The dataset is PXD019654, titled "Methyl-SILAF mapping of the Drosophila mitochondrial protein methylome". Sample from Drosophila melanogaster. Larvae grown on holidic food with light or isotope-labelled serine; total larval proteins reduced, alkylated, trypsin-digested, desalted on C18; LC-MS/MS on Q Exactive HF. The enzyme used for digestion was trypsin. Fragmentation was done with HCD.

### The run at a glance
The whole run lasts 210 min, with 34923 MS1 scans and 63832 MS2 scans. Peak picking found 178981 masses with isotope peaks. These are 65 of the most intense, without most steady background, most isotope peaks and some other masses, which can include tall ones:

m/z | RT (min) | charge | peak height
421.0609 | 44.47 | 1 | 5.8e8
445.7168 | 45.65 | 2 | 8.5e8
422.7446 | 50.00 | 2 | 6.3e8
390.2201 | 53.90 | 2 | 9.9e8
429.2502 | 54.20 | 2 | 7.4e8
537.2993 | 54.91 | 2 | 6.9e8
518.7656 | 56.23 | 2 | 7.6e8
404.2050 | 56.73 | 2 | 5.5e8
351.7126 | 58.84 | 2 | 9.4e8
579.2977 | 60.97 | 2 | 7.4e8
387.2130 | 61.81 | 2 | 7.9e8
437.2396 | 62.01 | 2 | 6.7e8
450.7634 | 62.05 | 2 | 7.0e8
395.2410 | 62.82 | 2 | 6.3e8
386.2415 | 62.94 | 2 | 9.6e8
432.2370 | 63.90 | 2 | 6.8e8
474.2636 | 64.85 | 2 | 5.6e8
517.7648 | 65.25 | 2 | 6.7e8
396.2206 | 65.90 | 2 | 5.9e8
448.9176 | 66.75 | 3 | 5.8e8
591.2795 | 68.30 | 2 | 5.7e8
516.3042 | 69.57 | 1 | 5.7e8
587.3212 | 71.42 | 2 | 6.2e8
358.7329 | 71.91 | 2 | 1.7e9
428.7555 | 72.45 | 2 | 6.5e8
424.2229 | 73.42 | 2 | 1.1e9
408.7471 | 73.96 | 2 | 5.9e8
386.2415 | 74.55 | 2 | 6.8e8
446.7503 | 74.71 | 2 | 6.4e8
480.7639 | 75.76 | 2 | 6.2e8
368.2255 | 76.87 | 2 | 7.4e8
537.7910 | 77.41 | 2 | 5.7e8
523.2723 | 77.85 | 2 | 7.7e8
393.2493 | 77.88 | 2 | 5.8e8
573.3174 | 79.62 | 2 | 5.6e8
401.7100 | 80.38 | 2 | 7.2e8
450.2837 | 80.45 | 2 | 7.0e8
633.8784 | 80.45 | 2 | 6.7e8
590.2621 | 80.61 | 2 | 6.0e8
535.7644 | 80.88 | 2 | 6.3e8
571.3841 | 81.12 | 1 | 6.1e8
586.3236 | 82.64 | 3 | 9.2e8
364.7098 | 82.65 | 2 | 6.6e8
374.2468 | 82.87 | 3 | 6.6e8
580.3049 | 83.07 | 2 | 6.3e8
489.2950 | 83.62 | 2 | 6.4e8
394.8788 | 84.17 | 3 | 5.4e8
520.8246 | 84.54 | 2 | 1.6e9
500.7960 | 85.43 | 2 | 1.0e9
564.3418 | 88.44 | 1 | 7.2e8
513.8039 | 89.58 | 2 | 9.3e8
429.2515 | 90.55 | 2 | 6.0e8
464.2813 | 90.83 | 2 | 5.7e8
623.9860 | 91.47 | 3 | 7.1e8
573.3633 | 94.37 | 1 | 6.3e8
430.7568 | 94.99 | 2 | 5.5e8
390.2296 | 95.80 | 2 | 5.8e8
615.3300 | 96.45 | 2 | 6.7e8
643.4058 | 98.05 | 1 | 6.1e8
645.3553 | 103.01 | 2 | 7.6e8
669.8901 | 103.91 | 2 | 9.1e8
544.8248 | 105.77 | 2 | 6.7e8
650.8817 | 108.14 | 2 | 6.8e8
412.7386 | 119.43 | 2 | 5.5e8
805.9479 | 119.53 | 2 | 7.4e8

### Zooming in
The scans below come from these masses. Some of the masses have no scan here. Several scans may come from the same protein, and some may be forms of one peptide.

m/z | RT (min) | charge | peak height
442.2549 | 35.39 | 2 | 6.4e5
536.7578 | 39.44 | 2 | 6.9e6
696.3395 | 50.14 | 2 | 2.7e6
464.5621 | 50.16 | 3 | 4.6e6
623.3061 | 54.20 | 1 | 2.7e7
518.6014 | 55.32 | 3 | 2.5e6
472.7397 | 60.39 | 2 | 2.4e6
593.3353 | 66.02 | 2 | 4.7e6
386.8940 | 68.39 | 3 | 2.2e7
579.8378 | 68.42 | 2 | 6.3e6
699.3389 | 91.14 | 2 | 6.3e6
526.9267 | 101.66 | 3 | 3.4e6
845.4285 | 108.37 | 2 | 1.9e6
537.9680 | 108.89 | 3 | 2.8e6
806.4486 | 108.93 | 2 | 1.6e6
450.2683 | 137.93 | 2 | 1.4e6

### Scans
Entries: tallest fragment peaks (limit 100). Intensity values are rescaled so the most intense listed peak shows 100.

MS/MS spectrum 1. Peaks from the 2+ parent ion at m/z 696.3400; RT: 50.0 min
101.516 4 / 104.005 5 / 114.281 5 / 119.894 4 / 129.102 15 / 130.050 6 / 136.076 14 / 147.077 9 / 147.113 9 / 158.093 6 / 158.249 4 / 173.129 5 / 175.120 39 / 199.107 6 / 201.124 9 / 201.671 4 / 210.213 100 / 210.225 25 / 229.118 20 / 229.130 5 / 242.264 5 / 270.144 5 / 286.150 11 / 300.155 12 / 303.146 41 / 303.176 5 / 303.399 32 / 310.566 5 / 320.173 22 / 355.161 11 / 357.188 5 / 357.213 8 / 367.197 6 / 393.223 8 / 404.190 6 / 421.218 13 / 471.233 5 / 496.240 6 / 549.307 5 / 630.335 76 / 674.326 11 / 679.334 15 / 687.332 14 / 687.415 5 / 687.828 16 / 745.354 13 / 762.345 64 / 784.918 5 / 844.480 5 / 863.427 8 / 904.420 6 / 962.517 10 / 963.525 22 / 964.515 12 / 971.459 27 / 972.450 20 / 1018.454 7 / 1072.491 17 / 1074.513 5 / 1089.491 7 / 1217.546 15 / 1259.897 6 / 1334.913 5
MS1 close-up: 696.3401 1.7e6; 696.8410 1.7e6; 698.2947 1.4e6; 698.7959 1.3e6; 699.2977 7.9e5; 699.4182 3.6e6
Proposed peptides:
#1 YRTPEDAANAQR, probability 99%
Fragment assignments:
ion	m/z
y1	175.120
y2	303.176
y6	630.335
y7	745.354
y9	971.459
y10	1072.491
b2	320.173
b3	421.218
b6	762.345
b8	904.420
b9	1018.454
b10	1089.491
b11	1217.546
y1-NH3	158.093
y2-NH3	286.150
y3-NH3	357.188
y4-NH3	471.233
b2-NH3	303.146
b3-NH3	404.190
a3	393.223
parent-H2O++	687.332
parent-NH3++	687.828
int(TP)	199.107
immonium Y	136.076

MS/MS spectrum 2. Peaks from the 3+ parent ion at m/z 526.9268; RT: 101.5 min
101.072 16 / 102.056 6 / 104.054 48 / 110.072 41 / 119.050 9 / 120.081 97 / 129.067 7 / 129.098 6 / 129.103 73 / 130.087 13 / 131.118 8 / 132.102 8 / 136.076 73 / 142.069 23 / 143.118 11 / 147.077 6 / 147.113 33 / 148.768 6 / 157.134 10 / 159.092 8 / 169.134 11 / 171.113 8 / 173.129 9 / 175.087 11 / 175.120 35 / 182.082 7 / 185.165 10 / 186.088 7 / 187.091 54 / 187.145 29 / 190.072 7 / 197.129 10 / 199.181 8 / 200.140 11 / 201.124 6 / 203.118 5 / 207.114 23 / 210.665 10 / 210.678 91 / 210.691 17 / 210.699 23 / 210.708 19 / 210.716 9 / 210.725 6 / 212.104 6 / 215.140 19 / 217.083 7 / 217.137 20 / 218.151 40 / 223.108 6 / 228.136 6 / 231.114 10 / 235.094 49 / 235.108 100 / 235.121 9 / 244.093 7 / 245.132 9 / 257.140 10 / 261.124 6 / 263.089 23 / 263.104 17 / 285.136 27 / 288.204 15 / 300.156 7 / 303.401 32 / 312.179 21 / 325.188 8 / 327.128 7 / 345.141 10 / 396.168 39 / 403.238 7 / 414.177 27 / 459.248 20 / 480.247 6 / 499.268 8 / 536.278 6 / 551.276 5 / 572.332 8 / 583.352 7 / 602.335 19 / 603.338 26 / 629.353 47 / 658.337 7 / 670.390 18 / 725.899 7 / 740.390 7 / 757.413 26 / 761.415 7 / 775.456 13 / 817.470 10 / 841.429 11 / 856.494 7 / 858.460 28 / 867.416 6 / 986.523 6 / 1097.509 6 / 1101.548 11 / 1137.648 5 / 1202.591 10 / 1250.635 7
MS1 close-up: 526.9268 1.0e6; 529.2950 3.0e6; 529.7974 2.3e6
Proposed peptides: unknown

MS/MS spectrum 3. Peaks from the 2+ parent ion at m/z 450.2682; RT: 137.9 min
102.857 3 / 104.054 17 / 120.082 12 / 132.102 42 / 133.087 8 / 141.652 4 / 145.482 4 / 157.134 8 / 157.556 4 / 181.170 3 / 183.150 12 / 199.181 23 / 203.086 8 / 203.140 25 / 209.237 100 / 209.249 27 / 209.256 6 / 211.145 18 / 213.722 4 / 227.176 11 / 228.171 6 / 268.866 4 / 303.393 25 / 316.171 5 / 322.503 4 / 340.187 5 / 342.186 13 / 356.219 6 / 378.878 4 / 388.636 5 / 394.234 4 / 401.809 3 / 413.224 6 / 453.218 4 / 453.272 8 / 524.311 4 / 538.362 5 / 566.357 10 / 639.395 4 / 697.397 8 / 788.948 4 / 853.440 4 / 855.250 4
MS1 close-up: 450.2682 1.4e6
Proposed peptides:
#1 LLEPIMAL, probability 99%
Fragment assignments:
ion	m/z
y1	132.102
y2	203.140
b2	227.176
b3	356.219
b4	453.272
b5	566.357
b6	697.397
y3-H2O	316.171
a2	199.181
a5	538.362
int(LEP)	340.187
int(PIM)	342.186
int(PIMA)	413.224
immonium M	104.054

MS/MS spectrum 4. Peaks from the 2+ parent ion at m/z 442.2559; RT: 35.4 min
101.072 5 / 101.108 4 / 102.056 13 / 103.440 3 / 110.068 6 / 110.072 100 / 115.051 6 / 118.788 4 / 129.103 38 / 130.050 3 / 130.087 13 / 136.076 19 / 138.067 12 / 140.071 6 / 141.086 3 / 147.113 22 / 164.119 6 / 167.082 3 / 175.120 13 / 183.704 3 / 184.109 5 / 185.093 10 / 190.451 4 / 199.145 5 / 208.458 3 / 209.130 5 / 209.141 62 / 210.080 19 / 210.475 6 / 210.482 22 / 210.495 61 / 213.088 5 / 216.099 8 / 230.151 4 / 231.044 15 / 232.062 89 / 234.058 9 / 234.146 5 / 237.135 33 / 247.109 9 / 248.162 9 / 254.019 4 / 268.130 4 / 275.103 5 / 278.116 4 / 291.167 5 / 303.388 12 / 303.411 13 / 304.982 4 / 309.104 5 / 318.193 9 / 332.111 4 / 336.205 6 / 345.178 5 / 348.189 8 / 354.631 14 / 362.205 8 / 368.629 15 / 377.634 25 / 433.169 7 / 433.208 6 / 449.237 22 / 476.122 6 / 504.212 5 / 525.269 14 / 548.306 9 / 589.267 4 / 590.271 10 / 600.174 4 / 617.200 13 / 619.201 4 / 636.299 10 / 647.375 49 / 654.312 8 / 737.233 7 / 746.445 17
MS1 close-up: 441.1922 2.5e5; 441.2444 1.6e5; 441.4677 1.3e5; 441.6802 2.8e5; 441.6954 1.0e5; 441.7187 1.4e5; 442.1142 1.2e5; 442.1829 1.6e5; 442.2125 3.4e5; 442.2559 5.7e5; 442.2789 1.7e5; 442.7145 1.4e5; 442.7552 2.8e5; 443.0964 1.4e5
Proposed peptides:
#1 HVVVTGGSK, probability 99%
Fragment assignments:
ion	m/z
y1	147.113
y2	234.146
y3	291.167
y4	348.189
y5	449.237
y6	548.306
y7	647.375
y8	746.445
b2	237.135
b3	336.205
y1-H2O	129.103
y1-NH3	130.087
b3-H2O	318.193
a2	209.141
int(TGG)	216.099
immonium K	101.108
immonium H	110.072

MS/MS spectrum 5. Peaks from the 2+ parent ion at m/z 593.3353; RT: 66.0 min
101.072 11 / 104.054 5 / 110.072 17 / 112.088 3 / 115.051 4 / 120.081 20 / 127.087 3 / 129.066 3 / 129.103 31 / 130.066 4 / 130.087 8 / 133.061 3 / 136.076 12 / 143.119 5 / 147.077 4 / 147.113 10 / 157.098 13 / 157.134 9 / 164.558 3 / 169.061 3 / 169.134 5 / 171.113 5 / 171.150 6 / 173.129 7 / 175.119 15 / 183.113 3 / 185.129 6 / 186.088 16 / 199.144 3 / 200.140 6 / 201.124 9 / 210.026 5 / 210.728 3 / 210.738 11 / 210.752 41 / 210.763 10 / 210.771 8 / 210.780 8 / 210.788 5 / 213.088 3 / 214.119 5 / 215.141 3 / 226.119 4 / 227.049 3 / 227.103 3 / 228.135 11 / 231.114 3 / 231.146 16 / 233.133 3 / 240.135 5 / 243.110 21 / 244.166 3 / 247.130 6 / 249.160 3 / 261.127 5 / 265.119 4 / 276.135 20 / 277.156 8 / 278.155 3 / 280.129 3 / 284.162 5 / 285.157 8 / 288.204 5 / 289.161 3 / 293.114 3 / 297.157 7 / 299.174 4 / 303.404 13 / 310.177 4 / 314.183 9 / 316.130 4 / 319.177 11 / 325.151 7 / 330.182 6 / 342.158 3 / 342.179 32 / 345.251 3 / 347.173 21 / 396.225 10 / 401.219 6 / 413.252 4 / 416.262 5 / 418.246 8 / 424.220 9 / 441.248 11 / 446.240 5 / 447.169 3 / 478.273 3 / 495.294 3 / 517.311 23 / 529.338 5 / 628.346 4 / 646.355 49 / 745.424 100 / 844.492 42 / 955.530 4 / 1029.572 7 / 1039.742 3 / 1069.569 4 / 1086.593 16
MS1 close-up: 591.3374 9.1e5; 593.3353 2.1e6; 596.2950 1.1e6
Proposed peptides:
#1 VGGQVVETQIR, probability 99%
Fragment assignments:
ion	m/z
y1	175.119
y2	288.204
y3	416.262
y4	517.311
y5	646.355
y6	745.424
y7	844.492
y9	1029.572
y10	1086.593
b2	157.098
b3	214.119
b4	342.179
b5	441.248
y5-H2O	628.346
y8-NH3	955.530
y10-NH3	1069.569
b4-NH3	325.151
b5-NH3	424.220
a2	129.103
a4	314.183
a5	413.252
int(GG)	115.051
int(VV-CO)	171.150
int(GQ)	186.088
int(VV)	199.144
int(QV-CO)	200.140
int(QV)	228.135
int(GGQ)	243.110
int(GQV)	285.157
immonium Q	101.072
immonium R-NH3	112.088

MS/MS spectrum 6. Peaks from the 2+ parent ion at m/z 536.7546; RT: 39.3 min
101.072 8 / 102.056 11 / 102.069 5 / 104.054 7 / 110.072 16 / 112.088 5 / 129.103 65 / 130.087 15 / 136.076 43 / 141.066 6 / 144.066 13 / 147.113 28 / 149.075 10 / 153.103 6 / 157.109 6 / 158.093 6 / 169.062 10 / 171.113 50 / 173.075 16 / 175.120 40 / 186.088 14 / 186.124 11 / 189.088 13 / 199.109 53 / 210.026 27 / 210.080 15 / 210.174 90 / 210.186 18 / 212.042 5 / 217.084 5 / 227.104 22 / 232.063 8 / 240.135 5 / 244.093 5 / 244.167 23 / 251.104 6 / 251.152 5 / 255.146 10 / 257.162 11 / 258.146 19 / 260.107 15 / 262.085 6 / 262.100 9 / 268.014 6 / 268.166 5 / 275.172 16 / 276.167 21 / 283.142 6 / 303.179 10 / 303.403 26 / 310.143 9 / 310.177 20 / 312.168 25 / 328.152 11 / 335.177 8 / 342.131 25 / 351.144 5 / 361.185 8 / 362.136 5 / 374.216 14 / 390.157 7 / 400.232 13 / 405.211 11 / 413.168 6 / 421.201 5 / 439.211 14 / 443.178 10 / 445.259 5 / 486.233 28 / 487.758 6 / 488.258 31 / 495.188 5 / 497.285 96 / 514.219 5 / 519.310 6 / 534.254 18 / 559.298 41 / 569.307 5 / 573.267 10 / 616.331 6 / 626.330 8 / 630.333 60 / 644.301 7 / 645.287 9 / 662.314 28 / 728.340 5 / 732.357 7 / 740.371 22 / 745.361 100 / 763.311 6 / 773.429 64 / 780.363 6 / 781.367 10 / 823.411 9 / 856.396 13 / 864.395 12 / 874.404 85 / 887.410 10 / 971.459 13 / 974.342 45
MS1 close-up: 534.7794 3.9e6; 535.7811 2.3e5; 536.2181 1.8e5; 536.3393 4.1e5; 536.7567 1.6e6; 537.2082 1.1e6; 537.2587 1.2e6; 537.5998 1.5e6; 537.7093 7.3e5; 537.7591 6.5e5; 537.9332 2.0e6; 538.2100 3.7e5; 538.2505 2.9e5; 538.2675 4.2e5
Against scan 1, this peptide measures about 319.17 Da lighter. Recurring here: scan 1's y1, y2, y6, y7 and y9. Moved by the same mass: scan 1's b6 to 443.178 (b4 here).
Proposed peptides:
#1 TPEDAANAQR, probability 99%
Fragment assignments:
ion	m/z
y1	175.120
y2	303.179
y3	374.216
y4	488.258
y5	559.298
y6	630.333
y7	745.361
y8	874.404
y9	971.459
y9++	486.233
b2	199.109
b3	328.152
b4	443.178
b5	514.219
y1-H2O	157.109
y1-NH3	158.093
y7-NH3	728.340
y8-H2O	856.396
b3-H2O	310.143
a2	171.113
int(PED)	342.131
int(PEDA)	413.168
immonium Q	101.072
immonium E	102.056
immonium R-NH3	112.088

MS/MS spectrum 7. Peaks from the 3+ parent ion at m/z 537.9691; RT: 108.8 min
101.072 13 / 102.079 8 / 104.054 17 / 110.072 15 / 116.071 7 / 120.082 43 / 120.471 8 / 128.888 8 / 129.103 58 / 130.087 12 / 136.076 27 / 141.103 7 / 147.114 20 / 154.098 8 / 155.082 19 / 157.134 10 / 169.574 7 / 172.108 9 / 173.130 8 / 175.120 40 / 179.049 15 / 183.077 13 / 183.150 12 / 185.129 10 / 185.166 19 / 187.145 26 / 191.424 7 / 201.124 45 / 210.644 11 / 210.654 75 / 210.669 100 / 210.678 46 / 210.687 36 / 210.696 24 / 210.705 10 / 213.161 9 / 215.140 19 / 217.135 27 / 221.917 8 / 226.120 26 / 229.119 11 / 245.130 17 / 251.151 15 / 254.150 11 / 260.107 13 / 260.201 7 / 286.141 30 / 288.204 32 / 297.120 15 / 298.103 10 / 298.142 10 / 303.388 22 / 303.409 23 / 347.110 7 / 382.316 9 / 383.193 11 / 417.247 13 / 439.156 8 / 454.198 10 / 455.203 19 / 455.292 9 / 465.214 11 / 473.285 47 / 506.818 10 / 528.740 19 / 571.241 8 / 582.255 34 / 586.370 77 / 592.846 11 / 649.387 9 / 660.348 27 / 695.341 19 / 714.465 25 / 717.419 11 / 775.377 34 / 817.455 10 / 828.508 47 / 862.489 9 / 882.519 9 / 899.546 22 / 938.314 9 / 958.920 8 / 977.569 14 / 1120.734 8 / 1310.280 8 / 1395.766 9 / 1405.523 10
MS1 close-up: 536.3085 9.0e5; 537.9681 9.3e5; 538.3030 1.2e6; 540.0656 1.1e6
Proposed peptides:
#1 QADIGDLANKLNAIR, probability 99%
Fragment assignments:
ion	m/z
y1	175.120
y2	288.204
y4	473.285
y5	586.370
y6	714.465
y7	828.508
y8	899.546
y9++	506.818
y11++	592.846
y12++	649.387
y8-NH3	882.519
y13-NH3	1395.766
b2-NH3	183.077
b3-H2O	297.120
b3-NH3	298.103
b6-H2O	582.255
b7-H2O	695.341
a1	101.072
a2	172.108
int(DIG)	286.141

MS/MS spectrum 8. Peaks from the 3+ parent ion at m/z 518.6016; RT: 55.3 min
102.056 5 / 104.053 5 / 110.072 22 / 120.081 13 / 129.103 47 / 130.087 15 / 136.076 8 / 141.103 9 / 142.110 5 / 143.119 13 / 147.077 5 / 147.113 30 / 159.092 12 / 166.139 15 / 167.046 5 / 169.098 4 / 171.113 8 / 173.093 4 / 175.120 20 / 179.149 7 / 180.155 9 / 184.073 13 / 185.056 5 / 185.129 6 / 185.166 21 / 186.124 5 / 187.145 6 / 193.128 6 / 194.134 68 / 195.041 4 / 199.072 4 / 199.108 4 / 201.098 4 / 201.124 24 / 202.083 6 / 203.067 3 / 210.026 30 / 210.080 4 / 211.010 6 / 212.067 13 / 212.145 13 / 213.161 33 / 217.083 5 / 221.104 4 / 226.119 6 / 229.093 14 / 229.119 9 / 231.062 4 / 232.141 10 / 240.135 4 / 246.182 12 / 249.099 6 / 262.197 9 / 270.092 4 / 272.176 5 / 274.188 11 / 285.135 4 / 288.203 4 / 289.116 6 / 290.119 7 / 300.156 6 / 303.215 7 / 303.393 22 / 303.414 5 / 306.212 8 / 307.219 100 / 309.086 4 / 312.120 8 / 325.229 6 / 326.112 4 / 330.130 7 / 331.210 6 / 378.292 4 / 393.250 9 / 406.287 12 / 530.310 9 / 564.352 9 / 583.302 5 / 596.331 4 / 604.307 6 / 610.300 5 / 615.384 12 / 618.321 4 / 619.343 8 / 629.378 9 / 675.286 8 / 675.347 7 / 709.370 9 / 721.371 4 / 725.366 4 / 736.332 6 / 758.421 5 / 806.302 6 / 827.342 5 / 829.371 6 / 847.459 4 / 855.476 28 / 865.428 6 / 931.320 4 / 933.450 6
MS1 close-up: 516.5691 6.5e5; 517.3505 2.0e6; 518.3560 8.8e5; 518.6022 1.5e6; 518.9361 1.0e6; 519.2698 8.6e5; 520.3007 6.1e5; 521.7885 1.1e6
Proposed peptides:
#1 NNNNNKPEVHFVK, probability 99%
Fragment assignments:
ion	m/z
y1	147.113
y2	246.182
y3	393.250
y4	530.310
y5	629.378
y6	758.421
y7	855.476
b2	229.093
y1-H2O	129.103
y1-NH3	130.087
b2-NH3	212.067
b3-NH3	326.112
a2	201.098
immonium E	102.056
immonium H	110.072
immonium F	120.081

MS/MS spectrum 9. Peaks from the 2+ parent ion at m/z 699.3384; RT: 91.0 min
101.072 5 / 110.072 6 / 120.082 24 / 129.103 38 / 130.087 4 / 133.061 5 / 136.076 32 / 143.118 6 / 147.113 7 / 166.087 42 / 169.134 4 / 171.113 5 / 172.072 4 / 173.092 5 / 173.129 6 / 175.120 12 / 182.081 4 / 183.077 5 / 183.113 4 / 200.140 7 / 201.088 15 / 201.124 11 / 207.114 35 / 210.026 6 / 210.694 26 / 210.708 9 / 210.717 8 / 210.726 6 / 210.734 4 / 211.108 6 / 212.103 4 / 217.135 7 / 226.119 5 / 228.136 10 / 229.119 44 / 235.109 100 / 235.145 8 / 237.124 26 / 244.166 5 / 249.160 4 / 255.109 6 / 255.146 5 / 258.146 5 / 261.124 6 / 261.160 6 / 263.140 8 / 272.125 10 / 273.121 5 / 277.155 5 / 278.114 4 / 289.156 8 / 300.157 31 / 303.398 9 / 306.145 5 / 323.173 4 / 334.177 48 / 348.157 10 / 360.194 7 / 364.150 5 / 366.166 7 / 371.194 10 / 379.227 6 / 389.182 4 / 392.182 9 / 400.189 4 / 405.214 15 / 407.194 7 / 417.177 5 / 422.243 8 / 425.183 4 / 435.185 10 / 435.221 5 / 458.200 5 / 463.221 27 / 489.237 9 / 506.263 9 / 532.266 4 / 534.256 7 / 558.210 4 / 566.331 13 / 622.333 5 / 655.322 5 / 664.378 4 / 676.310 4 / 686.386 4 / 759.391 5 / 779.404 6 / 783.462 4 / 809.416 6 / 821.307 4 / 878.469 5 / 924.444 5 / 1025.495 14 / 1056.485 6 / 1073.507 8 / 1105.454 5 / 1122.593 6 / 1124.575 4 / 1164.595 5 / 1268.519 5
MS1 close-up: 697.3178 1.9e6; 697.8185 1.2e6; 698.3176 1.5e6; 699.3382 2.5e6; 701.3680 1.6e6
Proposed peptides:
#1 GNTVTDYLTQER picked at isotope +1, probability 45%
Fragment assignments:
ion	m/z
y1	175.120
y6	809.416
y6++	405.214
y7	924.444
y8	1025.495
y9	1124.575
b2	172.072
b3	273.121
b3-H2O	255.109
immonium Q	101.072
immonium Y	136.076

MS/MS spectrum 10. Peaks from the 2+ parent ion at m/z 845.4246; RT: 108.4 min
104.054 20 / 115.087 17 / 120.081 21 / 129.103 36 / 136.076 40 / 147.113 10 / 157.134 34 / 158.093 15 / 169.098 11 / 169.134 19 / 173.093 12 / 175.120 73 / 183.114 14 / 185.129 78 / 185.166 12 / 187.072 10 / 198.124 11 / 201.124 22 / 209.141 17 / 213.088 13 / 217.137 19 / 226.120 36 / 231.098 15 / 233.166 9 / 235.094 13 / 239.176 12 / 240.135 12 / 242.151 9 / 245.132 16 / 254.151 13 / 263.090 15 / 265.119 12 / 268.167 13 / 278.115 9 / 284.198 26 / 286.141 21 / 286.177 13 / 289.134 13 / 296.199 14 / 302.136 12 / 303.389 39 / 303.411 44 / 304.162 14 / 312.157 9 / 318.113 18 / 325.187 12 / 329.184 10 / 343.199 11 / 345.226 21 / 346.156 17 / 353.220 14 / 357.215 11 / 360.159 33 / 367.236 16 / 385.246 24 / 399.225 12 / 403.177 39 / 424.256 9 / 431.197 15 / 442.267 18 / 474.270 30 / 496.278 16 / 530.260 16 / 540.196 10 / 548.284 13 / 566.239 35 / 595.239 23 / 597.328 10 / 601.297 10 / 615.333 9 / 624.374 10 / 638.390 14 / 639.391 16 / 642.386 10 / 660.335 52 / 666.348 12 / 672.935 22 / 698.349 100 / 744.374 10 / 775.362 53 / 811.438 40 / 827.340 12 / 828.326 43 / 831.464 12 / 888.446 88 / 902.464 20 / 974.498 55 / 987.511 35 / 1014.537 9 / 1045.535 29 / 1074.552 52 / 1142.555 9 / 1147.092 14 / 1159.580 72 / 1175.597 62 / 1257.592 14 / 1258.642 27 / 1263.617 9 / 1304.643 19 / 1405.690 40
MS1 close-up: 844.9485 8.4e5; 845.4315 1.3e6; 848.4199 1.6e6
Proposed peptides:
#1 LMDAVNAYLPAPEER picked at isotope +1, probability 99%
Fragment assignments:
ion	m/z
y1	175.120
y2	304.162
y5	601.297
y6	698.349
y7	811.438
y8	974.498
y9	1045.535
y11	1258.642
b2	245.132
b3	360.159
b4	431.197
b5	530.260
b11	1159.580
y1-NH3	158.093
b11-NH3	1142.555
a2	217.137
int(DAV)	286.141
int(MDA)	318.113
immonium M	104.054
immonium Y	136.076

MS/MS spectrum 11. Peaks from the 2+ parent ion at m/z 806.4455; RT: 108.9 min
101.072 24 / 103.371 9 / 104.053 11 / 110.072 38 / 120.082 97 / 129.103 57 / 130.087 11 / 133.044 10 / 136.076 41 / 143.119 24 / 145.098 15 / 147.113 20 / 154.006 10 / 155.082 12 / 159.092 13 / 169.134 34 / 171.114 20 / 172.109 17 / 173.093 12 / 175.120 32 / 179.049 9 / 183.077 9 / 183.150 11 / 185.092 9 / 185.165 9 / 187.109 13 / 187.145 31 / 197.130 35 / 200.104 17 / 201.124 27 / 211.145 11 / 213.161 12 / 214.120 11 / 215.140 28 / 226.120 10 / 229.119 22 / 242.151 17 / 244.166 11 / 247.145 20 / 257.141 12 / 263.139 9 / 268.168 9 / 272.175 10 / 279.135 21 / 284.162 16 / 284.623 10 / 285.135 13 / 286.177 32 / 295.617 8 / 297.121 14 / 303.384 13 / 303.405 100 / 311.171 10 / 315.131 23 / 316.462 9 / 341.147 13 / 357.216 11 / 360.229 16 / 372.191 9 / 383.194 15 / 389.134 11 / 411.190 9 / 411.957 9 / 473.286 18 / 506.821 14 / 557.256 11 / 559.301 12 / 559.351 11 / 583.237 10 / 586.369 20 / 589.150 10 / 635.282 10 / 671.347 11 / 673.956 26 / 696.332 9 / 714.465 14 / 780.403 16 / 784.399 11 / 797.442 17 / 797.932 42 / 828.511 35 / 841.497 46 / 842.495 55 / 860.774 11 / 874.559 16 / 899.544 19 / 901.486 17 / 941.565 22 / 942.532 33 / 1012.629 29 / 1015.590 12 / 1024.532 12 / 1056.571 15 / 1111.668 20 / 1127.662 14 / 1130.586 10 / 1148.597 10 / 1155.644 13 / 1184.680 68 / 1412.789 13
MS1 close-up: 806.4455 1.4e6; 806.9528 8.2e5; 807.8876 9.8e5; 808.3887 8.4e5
Same neutral mass as scan 7, at another charge and at about the same time. The peaks in common include scan 7's y1, y4, y5, y6, y7, y8 and y9++.
Proposed peptides:
#1 QADIGDLANKLNAIR, probability 99%
Fragment assignments:
ion	m/z
y1	175.120
y4	473.286
y5	586.369
y6	714.465
y7	828.511
y8	899.544
y9	1012.629
y9++	506.821
y10	1127.662
y11	1184.680
y13	1412.789
b2	200.104
b3	315.131
b2-NH3	183.077
b3-H2O	297.121
b4-NH3	411.190
b6-NH3	583.237
a1	101.072
a2	172.109
parent-H2O++	797.442
parent-NH3++	797.932

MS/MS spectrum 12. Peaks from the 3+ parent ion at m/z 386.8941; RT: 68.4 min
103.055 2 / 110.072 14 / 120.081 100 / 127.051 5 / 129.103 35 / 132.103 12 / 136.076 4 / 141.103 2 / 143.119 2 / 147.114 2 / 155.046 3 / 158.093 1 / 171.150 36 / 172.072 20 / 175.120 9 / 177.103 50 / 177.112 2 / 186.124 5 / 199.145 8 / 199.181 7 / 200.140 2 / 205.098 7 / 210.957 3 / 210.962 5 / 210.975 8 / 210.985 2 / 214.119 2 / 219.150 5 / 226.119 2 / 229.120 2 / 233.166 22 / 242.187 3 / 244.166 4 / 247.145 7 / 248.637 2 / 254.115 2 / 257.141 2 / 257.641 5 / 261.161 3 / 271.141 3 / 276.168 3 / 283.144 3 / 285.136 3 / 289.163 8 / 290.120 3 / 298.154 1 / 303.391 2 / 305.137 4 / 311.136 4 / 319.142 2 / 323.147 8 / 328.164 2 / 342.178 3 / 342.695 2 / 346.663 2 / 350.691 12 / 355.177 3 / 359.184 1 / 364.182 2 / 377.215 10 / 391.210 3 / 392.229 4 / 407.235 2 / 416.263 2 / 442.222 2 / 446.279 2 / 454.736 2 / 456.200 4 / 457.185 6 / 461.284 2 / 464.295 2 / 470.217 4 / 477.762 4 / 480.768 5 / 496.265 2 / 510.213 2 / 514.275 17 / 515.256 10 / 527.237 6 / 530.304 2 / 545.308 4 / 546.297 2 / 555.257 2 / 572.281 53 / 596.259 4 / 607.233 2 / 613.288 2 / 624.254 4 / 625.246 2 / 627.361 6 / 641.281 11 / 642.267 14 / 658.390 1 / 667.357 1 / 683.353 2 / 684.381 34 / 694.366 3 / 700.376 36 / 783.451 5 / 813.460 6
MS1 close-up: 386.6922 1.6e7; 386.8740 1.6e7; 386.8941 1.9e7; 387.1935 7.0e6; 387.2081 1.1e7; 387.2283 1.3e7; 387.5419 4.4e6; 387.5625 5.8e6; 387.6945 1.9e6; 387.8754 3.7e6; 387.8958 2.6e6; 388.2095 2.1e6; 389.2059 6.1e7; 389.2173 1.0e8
Proposed peptides:
#1 VVFIKGPENR, probability 99%
Fragment assignments:
ion	m/z
y1	175.120
y2	289.163
y4	515.256
y5	572.281
y6	700.376
y6++	350.691
y7	813.460
y7++	407.235
y8++	480.768
y9++	530.304
b2	199.145
y1-NH3	158.093
y5-NH3	555.257
y6-NH3	683.353
y6-NH3++	342.178
a2	171.150
int(FIKG)	446.279
immonium F	120.081

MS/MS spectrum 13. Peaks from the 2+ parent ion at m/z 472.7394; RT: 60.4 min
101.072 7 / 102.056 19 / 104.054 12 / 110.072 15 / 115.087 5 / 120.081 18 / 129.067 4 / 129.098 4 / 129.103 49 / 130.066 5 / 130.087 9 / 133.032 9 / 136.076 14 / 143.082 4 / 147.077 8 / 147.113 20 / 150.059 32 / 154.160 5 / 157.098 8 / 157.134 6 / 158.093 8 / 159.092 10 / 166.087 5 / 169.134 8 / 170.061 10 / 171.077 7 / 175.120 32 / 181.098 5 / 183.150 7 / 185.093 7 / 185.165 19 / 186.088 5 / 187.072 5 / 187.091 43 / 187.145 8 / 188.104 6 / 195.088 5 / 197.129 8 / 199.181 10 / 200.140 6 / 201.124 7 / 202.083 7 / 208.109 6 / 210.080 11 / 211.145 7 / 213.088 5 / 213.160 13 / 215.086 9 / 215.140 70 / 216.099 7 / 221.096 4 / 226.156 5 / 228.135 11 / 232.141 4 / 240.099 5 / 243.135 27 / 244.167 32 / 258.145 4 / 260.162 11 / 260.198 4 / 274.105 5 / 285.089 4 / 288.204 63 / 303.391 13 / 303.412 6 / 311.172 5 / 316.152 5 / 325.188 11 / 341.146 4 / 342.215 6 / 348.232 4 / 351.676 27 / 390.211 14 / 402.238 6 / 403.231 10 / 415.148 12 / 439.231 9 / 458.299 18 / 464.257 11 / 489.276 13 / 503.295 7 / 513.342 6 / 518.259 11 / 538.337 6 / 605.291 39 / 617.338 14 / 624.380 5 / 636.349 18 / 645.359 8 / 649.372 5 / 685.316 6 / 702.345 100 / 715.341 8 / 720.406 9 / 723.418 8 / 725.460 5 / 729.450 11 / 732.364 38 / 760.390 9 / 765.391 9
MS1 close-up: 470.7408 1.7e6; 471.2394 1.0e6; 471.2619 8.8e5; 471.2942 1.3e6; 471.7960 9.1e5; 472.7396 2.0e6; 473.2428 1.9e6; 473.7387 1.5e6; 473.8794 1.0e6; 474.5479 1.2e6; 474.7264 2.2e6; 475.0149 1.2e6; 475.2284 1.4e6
Proposed peptides:
#1 LEPSDDLR, probability 99%
Fragment assignments:
ion	m/z
y1	175.120
y2	288.204
y3	403.231
y4	518.259
y5	605.291
y6	702.345
y6++	351.676
b2	243.135
y1-NH3	158.093
y6-NH3	685.316
a2	215.140
int(PSDD)	415.148
immonium E	102.056

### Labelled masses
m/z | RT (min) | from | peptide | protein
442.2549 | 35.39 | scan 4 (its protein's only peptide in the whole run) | HVVVTGGSK | Kdsr (rests on one peptide)
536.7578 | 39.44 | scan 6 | TPEDAANAQR | TwdlL
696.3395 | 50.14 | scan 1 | YRTPEDAANAQR | TwdlL
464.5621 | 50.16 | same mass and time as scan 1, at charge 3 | YRTPEDAANAQR | TwdlL
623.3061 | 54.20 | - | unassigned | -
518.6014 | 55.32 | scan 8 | NNNNNKPEVHFVK | TwdlL
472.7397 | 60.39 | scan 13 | LEPSDDLR | mRRF2
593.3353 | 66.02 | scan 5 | VGGQVVETQIR | mRRF2
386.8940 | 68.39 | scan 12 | VVFIKGPENR | TwdlL
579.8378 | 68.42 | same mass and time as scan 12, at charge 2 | VVFIKGPENR | TwdlL
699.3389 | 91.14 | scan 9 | GNTVTDYLTQER picked at isotope +1 (only a guess) | mRRF2, if the peptide is right
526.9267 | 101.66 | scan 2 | unassigned | -
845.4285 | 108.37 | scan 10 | LMDAVNAYLPAPEER picked at isotope +1 | mRRF2
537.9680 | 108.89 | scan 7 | QADIGDLANKLNAIR | a variant or close relative of TwdlL
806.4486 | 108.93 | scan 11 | QADIGDLANKLNAIR | a variant or close relative of TwdlL
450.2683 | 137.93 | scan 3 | LLEPIMAL | mRRF2

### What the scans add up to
- Scans 1, 6, 7, 8, 11 and 12: 5 peptides of LD41821p (TwdlL, Q9VBD9) or of its close relatives.
- Scans 3, 5, 10 and 13: 4 peptides of Ribosome-releasing factor 2, mitochondrial (mRRF2, Q9VCX4). These scans cover residues 223-230, 298-312, 601-611 and 645-652 of its 740 residues. Scan 9 may belong here too.